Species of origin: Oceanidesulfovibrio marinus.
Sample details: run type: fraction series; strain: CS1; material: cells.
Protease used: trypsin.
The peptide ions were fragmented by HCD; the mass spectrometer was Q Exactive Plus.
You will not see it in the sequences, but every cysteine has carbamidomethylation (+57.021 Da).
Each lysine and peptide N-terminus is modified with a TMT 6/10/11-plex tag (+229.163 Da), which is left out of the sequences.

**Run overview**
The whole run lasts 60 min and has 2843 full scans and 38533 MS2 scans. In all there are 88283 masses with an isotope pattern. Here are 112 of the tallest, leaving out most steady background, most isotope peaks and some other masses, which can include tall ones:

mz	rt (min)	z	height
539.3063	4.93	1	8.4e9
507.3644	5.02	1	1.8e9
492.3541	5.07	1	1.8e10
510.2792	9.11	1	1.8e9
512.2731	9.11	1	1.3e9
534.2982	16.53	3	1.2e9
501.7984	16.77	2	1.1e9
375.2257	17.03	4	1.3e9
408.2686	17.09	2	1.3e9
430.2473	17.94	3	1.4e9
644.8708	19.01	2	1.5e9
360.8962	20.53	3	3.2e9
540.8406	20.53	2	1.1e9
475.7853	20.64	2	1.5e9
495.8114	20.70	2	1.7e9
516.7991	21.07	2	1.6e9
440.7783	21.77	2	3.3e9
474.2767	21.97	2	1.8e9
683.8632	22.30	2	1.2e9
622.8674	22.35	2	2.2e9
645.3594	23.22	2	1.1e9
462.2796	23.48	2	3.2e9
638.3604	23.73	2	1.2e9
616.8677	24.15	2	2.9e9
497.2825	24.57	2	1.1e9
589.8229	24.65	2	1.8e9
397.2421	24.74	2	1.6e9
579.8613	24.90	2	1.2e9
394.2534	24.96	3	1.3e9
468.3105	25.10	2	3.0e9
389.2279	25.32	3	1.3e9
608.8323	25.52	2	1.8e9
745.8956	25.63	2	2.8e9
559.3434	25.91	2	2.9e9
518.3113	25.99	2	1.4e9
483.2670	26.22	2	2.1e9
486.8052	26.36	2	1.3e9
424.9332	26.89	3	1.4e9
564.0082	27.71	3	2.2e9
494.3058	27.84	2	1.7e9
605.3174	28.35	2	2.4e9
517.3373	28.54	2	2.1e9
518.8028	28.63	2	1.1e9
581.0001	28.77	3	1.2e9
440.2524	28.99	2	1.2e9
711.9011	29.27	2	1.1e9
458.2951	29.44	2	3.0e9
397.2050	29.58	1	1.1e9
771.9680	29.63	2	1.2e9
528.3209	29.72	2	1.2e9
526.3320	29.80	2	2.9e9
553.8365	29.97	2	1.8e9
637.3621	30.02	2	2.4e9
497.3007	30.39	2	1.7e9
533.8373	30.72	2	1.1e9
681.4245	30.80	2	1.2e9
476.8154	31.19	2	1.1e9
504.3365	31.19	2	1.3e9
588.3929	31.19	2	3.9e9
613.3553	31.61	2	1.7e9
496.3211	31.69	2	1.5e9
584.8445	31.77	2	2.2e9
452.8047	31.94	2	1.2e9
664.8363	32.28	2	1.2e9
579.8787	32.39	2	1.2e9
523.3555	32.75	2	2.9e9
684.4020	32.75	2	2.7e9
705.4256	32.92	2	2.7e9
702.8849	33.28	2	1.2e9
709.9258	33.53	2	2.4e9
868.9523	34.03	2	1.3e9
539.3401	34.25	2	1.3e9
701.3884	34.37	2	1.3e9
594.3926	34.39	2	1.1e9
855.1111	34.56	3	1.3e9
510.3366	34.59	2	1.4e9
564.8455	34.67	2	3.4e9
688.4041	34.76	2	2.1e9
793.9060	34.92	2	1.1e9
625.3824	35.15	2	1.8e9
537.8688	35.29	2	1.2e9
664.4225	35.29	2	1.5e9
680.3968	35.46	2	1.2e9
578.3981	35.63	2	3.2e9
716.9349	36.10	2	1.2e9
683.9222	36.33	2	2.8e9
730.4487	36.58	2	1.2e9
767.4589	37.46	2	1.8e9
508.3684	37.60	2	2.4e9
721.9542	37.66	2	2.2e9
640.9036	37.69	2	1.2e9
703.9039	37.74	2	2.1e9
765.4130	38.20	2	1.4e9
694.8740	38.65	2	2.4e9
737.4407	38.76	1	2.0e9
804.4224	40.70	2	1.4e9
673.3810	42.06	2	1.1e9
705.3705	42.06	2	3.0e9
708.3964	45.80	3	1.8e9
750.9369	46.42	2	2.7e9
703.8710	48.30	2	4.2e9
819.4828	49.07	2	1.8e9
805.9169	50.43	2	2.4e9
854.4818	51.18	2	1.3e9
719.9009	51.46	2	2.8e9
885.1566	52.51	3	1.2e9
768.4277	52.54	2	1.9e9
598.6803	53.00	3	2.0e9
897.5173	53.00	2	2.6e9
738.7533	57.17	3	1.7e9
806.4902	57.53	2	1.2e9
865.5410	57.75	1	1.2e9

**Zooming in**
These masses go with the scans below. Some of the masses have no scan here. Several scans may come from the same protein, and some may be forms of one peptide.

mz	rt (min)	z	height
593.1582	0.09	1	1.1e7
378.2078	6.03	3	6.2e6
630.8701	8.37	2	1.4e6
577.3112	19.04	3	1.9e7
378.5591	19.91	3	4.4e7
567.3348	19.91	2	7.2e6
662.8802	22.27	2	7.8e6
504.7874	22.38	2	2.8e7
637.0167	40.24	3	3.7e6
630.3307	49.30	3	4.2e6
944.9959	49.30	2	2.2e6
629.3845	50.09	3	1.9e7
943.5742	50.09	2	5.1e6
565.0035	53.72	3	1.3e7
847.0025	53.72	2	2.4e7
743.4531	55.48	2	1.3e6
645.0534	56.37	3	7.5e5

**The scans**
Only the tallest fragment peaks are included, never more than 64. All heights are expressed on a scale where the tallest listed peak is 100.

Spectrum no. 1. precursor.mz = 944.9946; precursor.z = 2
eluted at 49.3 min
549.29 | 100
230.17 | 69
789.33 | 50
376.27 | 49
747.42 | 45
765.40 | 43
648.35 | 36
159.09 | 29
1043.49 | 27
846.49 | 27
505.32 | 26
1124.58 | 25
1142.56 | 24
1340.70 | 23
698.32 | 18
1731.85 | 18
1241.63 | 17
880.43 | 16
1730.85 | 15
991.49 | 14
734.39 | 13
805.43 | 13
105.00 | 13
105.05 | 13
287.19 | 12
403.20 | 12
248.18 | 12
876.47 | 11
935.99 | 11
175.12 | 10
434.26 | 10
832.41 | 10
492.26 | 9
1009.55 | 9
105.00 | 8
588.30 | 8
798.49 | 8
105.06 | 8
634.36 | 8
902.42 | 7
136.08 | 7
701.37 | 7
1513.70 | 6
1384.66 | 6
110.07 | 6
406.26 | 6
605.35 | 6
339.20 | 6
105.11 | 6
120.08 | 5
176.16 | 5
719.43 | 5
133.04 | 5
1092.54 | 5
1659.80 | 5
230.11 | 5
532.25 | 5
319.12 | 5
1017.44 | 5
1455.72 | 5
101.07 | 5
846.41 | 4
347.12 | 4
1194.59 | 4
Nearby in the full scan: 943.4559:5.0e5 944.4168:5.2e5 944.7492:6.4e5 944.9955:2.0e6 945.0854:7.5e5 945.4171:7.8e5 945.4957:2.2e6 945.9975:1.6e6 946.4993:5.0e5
Assignments:
376.27 → y1 +K
505.32 → y2 +E
634.36 → y3 +E
765.40 → y4 +M
880.43 → y5 +D
1043.49 → y6 +Y
1142.56 → y7 +V
1241.63 → y8 +V
1340.70 → y9 +V
1455.72 → y10 +D
287.19 → b1 +G
434.26 → b2 +F
549.29 → b3 +D
648.35 → b4 +V
747.42 → b5 +V
846.49 → b6 +V
1009.55 → b7 +Y
1124.58 → b8 +D
1384.66 → b10 +ME
1513.70 → b11 +E
406.26 → a2
719.43 → a5
935.99 → p-H2O 2+
120.08 → imm F
136.08 → imm Y
230.17 → cleaved tag
Candidate: GFDVVVYDMEEK - 99%
Looks chimeric with: FDIEAADTTQCWM(ox)DIPCEGGNR, charge 3, m/z 944.42; its peaks: y1 175.12, y4 403.20, b2 492.26, y5 532.25, b3 605.35, b4 734.39, y7 789.33, b5 805.43, b6 876.47, y8 902.42, b7 991.49, y9 1017.44, b8 1092.54

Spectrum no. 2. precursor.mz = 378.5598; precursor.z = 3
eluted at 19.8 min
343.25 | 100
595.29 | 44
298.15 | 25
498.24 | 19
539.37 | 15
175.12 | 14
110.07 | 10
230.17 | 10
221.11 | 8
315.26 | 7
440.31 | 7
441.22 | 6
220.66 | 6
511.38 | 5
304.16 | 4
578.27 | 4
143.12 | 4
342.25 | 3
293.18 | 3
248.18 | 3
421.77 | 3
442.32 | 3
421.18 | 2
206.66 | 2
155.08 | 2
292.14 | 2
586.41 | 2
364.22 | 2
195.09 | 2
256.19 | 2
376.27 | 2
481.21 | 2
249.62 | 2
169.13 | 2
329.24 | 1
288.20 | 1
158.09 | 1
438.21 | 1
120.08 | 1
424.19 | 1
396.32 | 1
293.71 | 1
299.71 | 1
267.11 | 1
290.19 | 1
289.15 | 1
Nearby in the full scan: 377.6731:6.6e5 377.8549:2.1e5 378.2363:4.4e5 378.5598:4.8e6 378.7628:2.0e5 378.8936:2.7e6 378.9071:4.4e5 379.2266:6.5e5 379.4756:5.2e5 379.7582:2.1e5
Assignments:
175.12 → y1 +R
304.16 → y2 +E
441.22 → y3 +H
221.11 → y3 2+
498.24 → y4 +G
249.62 → y4 2+
595.29 → y5 +P
298.15 → y5 2+
343.25 → b1 +I
440.31 → b2 +P
539.37 → b3 +V
158.09 → y1-NH3
424.19 → y3-NH3
481.21 → y4-NH3
578.27 → y5-NH3
289.15 → y5-H2O 2+
315.26 → a1
511.38 → a3
155.08 → internal PG
195.09 → internal GH
267.11 → internal HE
292.14 → internal PGH
421.18 → internal PGHE
110.07 → imm H
230.17 → cleaved tag
Candidate: IPVPGHER - 99%

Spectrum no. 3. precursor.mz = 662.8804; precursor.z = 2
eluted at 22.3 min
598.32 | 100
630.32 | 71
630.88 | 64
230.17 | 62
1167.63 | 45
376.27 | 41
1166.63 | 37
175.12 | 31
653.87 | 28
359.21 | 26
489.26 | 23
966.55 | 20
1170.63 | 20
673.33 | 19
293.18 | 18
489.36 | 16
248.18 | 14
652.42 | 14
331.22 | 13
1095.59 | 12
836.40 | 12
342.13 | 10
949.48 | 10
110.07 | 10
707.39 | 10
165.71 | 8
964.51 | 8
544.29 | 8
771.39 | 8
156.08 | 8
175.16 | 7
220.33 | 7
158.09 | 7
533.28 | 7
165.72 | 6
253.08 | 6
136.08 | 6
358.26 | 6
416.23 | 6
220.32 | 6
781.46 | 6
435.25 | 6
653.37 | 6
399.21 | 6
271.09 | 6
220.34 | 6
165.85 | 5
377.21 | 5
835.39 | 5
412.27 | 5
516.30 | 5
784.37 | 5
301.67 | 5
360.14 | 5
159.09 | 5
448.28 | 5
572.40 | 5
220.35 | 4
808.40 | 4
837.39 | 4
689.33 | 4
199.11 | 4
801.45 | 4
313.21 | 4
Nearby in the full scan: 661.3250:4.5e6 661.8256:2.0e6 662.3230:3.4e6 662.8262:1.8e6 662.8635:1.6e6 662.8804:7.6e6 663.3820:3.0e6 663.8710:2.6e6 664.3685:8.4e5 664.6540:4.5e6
Assignments:
376.27 → y1 +K
489.36 → y2 +L
652.42 → y3 +Y
781.46 → y4 +E
966.55 → y6 +GQ
359.21 → b1 +E
416.23 → b2 +G
544.29 → b3 +Q
673.33 → b4 +E
836.40 → b5 +Y
949.48 → b6 +L
358.26 → y1-H2O
331.22 → a1
516.30 → a3
808.40 → a5
136.08 → imm Y
230.17 → cleaved tag
Candidate: EGQEYLK - 99%

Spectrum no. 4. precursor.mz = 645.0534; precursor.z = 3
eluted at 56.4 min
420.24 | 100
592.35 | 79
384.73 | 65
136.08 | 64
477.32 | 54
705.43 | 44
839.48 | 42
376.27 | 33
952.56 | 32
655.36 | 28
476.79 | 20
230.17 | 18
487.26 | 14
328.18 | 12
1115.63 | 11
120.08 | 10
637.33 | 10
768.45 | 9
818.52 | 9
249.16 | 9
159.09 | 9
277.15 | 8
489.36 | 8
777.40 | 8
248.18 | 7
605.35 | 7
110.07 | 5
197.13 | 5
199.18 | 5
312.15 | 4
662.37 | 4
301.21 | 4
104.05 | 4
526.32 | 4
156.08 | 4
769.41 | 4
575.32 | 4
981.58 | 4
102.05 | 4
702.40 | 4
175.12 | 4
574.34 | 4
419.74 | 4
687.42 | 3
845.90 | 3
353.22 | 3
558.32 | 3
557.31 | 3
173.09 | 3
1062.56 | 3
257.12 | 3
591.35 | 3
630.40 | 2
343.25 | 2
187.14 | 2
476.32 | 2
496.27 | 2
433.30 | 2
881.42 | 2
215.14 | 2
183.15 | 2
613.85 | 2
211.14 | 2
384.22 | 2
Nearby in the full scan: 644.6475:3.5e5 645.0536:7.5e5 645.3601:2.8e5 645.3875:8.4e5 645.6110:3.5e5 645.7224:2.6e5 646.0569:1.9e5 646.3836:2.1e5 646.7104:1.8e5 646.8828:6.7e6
Assignments: nothing assigned
Candidate: none found

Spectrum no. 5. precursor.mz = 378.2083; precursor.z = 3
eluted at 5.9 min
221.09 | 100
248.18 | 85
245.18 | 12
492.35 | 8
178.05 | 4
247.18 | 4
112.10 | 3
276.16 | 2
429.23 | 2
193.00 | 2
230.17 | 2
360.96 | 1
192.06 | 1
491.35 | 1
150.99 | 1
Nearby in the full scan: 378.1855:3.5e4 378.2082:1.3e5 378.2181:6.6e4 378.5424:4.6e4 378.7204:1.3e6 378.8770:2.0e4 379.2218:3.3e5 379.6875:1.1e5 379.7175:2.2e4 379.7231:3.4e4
Assignments: nothing assigned
Candidate: unassigned

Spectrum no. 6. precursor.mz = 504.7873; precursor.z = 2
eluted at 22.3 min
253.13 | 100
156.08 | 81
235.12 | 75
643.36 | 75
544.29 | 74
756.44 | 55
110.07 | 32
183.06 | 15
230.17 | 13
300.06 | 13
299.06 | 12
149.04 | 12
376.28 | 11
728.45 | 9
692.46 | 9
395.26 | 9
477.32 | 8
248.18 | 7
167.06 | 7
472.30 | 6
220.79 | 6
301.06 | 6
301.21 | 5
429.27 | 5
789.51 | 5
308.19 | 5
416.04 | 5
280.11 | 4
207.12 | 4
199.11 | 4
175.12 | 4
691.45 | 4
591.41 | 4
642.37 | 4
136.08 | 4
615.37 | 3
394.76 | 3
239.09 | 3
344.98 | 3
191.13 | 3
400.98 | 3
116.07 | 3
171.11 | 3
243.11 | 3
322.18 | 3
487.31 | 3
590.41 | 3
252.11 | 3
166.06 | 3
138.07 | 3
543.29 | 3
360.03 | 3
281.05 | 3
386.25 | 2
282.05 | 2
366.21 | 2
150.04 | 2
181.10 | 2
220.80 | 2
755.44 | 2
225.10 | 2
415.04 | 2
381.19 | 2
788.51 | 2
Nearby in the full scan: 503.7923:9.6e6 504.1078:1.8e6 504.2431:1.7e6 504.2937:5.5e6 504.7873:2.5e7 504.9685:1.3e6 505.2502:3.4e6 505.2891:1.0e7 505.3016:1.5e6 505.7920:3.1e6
Assignments:
156.08 → y1 +H
253.13 → y2 +P
366.21 → y3 +L
301.21 → b1 +A
429.27 → b2 +Q
544.29 → b3 +D
643.36 → b4 +V
756.44 → b5 +L
138.07 → y1-H2O
235.12 → y2-H2O
615.37 → a4
728.45 → a5
110.07 → imm H
230.17 → cleaved tag
Candidate: AQDVLPH - 98%

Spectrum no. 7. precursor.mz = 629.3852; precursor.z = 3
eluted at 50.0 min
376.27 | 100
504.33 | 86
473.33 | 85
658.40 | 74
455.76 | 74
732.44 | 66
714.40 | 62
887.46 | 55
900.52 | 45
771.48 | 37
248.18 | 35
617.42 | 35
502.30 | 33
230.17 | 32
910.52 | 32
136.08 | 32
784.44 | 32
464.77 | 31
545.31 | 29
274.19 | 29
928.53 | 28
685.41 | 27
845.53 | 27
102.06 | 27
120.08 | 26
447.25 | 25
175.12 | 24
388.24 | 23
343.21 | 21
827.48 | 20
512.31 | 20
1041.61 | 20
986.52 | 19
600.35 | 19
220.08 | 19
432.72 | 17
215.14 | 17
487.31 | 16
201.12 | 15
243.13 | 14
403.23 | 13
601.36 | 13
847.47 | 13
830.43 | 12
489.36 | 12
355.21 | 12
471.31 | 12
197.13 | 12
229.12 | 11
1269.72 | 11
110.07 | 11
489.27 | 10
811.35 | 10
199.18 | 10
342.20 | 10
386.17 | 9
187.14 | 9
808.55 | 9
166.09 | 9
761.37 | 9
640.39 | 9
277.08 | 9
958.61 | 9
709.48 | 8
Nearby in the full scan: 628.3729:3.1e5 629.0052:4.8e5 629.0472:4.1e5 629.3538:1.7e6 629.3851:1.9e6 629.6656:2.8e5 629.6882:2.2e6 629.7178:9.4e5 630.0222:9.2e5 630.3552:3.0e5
Assignments:
376.27 → y1 +K
504.33 → y2 +Q
617.42 → y3 +I
732.44 → y4 +D
845.53 → y5 +I
958.61 → y6 +L
471.31 → b3 +LGA
600.35 → b4 +E
714.40 → b5 +N
827.48 → b6 +I
928.53 → b7 +T
1041.61 → b8 +L
1269.72 → b10 +ID
487.31 → y2-NH3
910.52 → b7-H2O
342.20 → internal LID
102.06 → imm E
230.17 → cleaved tag
Candidate: LGAENITLIDIQK - 99%

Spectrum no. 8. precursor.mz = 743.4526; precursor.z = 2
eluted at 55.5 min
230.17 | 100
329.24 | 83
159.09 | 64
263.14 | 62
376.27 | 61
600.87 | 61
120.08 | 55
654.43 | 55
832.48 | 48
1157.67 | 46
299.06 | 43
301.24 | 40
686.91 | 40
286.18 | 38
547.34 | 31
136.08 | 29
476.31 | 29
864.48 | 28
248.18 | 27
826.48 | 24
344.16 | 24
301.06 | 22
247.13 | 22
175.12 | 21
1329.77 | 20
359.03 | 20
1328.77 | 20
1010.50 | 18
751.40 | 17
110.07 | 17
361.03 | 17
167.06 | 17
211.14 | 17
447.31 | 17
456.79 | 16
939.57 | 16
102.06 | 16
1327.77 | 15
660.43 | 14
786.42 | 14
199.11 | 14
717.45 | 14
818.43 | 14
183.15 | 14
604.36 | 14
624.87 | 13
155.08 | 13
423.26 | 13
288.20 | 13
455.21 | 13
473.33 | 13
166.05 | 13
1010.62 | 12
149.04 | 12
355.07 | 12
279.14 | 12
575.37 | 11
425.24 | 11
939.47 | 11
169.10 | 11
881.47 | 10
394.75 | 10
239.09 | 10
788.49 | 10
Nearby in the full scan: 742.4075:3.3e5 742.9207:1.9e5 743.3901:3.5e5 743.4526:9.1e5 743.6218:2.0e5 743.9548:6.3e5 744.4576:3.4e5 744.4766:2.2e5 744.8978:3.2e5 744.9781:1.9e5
Assignments:
286.18 → y3 +PGL
654.43 → y6 +IVR
826.48 → y8 +GD
939.57 → y9 +I
1157.67 → y11 +FA
329.24 → b1 +V
476.31 → b2 +F
547.34 → b3 +A
660.43 → b4 +I
717.45 → b5 +G
832.48 → b6 +D
600.87 → b9 2+ +IVR
301.24 → a1
120.08 → imm F
230.17 → cleaved tag
Candidate: VFAIGDIVRPGL - 99%

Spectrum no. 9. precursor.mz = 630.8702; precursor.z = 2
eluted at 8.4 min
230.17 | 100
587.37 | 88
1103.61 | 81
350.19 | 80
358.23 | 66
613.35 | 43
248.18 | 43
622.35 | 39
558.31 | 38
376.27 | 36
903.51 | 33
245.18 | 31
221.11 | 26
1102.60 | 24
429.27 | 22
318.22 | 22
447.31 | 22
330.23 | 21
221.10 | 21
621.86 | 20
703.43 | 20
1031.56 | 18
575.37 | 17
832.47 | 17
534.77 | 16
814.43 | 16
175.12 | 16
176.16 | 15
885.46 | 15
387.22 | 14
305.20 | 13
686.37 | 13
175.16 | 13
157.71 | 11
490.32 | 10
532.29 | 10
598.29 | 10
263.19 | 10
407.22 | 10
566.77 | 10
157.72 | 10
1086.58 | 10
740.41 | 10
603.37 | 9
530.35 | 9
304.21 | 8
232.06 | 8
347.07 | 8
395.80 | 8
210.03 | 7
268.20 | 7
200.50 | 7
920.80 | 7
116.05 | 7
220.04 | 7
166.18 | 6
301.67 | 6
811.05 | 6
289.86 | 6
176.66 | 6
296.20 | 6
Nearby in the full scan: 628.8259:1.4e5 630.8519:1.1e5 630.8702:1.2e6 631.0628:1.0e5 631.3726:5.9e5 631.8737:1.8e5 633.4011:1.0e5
Assignments:
376.27 → y1 +K
447.31 → y2 +A
575.37 → y3 +Q
703.43 → y4 +Q
832.47 → y5 +E
903.51 → y6 +A
358.23 → b1 +Q
429.27 → b2 +A
558.31 → b3 +E
686.37 → b4 +Q
814.43 → b5 +Q
885.46 → b6 +A
330.23 → a1
621.86 → p-H2O 2+
622.35 → p-NH3 2+
230.17 → cleaved tag
Candidate: QAEQQAK - 99%

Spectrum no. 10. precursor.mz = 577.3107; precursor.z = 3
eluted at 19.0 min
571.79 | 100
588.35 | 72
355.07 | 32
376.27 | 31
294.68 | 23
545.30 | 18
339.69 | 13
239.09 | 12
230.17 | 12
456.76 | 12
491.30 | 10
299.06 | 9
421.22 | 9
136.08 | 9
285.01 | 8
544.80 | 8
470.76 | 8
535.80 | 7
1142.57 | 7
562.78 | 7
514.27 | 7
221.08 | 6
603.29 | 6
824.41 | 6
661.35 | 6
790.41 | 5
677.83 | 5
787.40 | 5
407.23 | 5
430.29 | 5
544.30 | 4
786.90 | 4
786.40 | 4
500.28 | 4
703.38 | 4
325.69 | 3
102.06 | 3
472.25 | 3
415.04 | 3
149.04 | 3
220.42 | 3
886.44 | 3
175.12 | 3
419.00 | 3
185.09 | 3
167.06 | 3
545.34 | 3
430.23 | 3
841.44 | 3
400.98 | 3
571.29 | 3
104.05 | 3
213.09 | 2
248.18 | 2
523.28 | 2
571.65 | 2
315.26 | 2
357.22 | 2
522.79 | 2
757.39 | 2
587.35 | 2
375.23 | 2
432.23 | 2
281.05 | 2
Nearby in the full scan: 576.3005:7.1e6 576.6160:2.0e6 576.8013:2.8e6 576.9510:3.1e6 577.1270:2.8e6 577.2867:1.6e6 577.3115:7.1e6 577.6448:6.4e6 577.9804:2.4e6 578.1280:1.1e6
Assignments:
376.27 → y1 +K
491.30 → y2 +D
588.35 → y3 +P
294.68 → y3 2+
703.38 → y4 +D
790.41 → y5 +S
339.69 → b3 2+ +RYE
841.44 → b4 +Y
421.22 → b4 2+
470.76 → b5 2+ +V
514.27 → b6 2+ +S
1142.57 → b7 +D
571.79 → b7 2+
677.83 → b9 2+ +PD
661.35 → b3-NH3
824.41 → b4-NH3
562.78 → b7-H2O 2+
185.09 → internal DP-CO
213.09 → internal DP
102.06 → imm E
136.08 → imm Y
230.17 → cleaved tag
Candidate: RYEYVSDPDK - 99%

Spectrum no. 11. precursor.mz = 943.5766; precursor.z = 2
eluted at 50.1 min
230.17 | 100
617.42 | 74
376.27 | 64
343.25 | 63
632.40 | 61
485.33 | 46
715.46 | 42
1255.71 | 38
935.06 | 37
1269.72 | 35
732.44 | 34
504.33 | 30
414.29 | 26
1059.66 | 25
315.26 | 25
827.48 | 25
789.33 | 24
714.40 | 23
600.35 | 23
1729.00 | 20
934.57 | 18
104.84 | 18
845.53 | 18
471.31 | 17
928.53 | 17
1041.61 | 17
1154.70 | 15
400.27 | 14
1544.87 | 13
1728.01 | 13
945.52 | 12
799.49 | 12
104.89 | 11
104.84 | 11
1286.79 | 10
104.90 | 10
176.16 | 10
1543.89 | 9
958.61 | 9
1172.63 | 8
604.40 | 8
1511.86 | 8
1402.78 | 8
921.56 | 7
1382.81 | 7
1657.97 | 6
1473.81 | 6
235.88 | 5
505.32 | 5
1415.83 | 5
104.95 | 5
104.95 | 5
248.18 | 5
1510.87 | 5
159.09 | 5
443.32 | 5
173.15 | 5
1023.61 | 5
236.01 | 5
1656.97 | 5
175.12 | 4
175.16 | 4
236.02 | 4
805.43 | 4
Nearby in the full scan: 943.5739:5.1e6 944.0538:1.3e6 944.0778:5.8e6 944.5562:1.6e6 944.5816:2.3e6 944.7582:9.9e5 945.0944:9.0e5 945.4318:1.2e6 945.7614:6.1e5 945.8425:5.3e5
Same neutral mass as scan 7, in a different charge state and at about the same time. Shared peaks include that scan's b8, b10, y1, y2, y3, y4, y5 and y6.
Assignments:
376.27 → y1 +K
504.33 → y2 +Q
617.42 → y3 +I
732.44 → y4 +D
845.53 → y5 +I
958.61 → y6 +L
1059.66 → y7 +T
1286.79 → y9 +NI
1415.83 → y10 +E
1543.89 → y12 +GA
343.25 → b1 +L
400.27 → b2 +G
471.31 → b3 +A
600.35 → b4 +E
714.40 → b5 +N
827.48 → b6 +I
928.53 → b7 +T
1041.61 → b8 +L
1154.70 → b9 +I
1269.72 → b10 +D
1382.81 → b11 +I
1510.87 → b12 +Q
1023.61 → b8-H2O
315.26 → a1
443.32 → a3
799.49 → a6
934.57 → p-H2O 2+
935.06 → p-NH3 2+
230.17 → cleaved tag
Candidate: LGAENITLIDIQK - 99%

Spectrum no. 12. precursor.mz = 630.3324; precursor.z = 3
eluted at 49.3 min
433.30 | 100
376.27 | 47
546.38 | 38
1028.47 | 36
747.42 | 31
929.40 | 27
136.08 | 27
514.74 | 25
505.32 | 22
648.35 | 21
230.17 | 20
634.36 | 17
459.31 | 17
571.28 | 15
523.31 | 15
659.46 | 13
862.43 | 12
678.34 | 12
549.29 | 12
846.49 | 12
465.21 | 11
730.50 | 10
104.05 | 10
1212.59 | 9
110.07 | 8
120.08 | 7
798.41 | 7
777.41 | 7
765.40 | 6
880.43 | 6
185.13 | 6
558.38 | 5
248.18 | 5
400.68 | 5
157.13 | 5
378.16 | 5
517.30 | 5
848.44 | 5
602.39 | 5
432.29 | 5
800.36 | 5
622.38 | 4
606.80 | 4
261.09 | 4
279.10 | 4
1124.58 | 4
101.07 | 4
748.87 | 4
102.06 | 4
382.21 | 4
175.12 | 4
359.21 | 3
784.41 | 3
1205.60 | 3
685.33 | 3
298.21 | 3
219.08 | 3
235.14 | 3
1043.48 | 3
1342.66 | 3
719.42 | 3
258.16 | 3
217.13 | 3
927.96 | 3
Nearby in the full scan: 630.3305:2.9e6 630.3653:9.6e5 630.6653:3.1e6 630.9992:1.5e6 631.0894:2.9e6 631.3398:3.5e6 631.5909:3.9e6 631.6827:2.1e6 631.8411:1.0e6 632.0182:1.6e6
The same neutral mass as scan 1, in a different charge state and at about the same time. The peaks in common include scan 1's b6, b8, y1, y2, y3, y4, y5 and y6.
Assignments:
376.27 → y1 +K
505.32 → y2 +E
634.36 → y3 +E
765.40 → y4 +M
880.43 → y5 +D
1043.48 → y6 +Y
549.29 → b3 +GFD
648.35 → b4 +V
747.42 → b5 +V
846.49 → b6 +V
1124.58 → b8 +YD
719.42 → a5
298.21 → internal VVV
378.16 → internal VYD
102.06 → imm E
104.05 → imm M
120.08 → imm F
136.08 → imm Y
230.17 → cleaved tag
Candidate: GFDVVVYDMEEK - 99%

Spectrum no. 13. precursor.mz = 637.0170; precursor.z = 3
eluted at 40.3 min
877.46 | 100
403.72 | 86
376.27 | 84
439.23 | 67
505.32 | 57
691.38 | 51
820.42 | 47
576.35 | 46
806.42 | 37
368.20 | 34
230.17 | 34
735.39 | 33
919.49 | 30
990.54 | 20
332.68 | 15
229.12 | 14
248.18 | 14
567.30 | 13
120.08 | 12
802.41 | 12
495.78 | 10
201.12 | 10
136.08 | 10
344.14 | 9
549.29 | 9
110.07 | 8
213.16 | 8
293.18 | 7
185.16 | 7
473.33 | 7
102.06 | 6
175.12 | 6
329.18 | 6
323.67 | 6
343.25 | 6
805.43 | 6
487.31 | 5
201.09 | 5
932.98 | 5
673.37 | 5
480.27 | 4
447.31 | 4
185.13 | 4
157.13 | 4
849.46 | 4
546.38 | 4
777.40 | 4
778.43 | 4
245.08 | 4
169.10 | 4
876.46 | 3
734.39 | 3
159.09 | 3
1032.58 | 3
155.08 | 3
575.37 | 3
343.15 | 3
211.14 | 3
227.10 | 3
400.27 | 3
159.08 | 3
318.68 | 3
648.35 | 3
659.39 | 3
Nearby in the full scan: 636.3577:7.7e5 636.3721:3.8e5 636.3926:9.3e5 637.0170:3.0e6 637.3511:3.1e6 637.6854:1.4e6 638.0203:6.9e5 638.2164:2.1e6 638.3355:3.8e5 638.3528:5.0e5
Assignments:
376.27 → y1 +K
505.32 → y2 +E
576.35 → y3 +A
691.38 → y4 +D
820.42 → y5 +E
919.49 → y6 +V
1032.58 → y7 +I
480.27 → b2 +SY
567.30 → b3 +S
735.39 → b5 +PA
806.42 → b6 +A
877.46 → b7 +A
990.54 → b8 +I
487.31 → y2-H2O
673.37 → y4-H2O
802.41 → y5-H2O
549.29 → b3-H2O
778.43 → a6
849.46 → a7
157.13 → internal AI-CO
169.10 → internal PA
185.13 → internal AI
185.16 → internal IV-CO
201.09 → internal AE
201.12 → internal VE-CO
213.16 → internal IV
229.12 → internal VE
245.08 → internal ED
344.14 → internal VED
102.06 → imm E
136.08 → imm Y
230.17 → cleaved tag
Candidate: SYSPAAAIVEDAEK - 99%

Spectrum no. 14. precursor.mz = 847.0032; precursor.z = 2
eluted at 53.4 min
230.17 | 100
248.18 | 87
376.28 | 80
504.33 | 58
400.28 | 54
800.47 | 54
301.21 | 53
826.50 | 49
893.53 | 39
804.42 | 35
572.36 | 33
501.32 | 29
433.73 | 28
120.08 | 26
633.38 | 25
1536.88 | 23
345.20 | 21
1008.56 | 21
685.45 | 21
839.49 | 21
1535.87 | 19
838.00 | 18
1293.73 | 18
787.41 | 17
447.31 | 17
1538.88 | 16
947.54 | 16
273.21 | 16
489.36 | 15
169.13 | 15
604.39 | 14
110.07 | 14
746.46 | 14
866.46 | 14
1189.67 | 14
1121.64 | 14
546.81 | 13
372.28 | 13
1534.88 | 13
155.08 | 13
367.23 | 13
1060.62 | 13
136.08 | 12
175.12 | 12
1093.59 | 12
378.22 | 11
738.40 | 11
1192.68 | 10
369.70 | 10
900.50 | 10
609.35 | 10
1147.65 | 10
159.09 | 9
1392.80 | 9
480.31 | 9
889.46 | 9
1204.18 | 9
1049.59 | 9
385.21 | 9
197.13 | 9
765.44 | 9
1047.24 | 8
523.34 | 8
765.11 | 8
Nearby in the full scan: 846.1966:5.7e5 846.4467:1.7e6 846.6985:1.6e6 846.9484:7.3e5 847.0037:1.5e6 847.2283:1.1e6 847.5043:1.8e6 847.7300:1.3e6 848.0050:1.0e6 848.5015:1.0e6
Assignments:
376.28 → y1 +K
447.31 → y2 +A
504.33 → y3 +G
633.38 → y4 +E
746.46 → y5 +L
893.53 → y6 +F
1008.56 → y7 +D
1121.64 → y8 +L
1192.68 → y9 +A
1293.73 → y10 +T
1392.80 → y11 +V
301.21 → b1 +A
400.28 → b2 +V
501.32 → b3 +T
572.36 → b4 +A
685.45 → b5 +L
800.47 → b6 +D
947.54 → b7 +F
1060.62 → b8 +L
1189.67 → b9 +E
273.21 → a1
372.28 → a2
838.00 → p-H2O 2+
120.08 → imm F
230.17 → cleaved tag
Candidate: AVTALDFLEGAK - 99%

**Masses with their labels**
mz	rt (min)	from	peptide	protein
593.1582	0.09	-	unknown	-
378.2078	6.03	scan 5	unknown	-
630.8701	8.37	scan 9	QAEQQAK	Universal stress protein (A0A6P1ZNJ7)
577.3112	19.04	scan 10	RYEYVSDPDK	4Fe-4S dicluster domain-containing protein (A0ABX6NFQ7)
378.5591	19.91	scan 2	IPVPGHER	4Fe-4S dicluster domain-containing protein (A0ABX6NFQ7)
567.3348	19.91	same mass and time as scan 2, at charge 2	IPVPGHER	4Fe-4S dicluster domain-containing protein (A0ABX6NFQ7)
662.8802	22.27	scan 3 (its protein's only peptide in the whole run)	EGQEYLK	ABC transporter substrate-binding protein (A0A6P1ZM45) (rests on one peptide)
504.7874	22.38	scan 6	AQDVLPH	4Fe-4S dicluster domain-containing protein (A0ABX6NFQ7)
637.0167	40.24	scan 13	SYSPAAAIVEDAEK	Universal stress protein (A0A6P1ZNJ7)
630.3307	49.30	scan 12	GFDVVVYDMEEK	4Fe-4S dicluster domain-containing protein (A0ABX6NFQ7)
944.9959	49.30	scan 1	GFDVVVYDMEEK	4Fe-4S dicluster domain-containing protein (A0ABX6NFQ7)
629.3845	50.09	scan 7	LGAENITLIDIQK	4Fe-4S dicluster domain-containing protein (A0ABX6NFQ7)
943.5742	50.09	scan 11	LGAENITLIDIQK	4Fe-4S dicluster domain-containing protein (A0ABX6NFQ7)
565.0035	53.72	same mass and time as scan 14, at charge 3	AVTALDFLEGAK	4Fe-4S dicluster domain-containing protein (A0ABX6NFQ7)
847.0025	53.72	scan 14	AVTALDFLEGAK	4Fe-4S dicluster domain-containing protein (A0ABX6NFQ7)
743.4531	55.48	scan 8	VFAIGDIVRPGL	4Fe-4S dicluster domain-containing protein (A0ABX6NFQ7)
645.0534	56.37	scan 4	unknown	-

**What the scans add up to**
- Scans 1, 2, 6, 7, 8, 10, 11, 12 and 14: 7 peptides of 4Fe-4S dicluster domain-containing protein (E8L03_08560, A0ABX6NFQ7). These scans cover residues 420-431, 457-463, 497-516, 545-557, 639-650 and 739-748 of its 773 residues.
- Scans 9 and 13: 2 peptides of Universal stress protein (DQK91_02470, A0A6P1ZNJ7). These scans cover residues 67-73 and 86-99 of its 139 residues.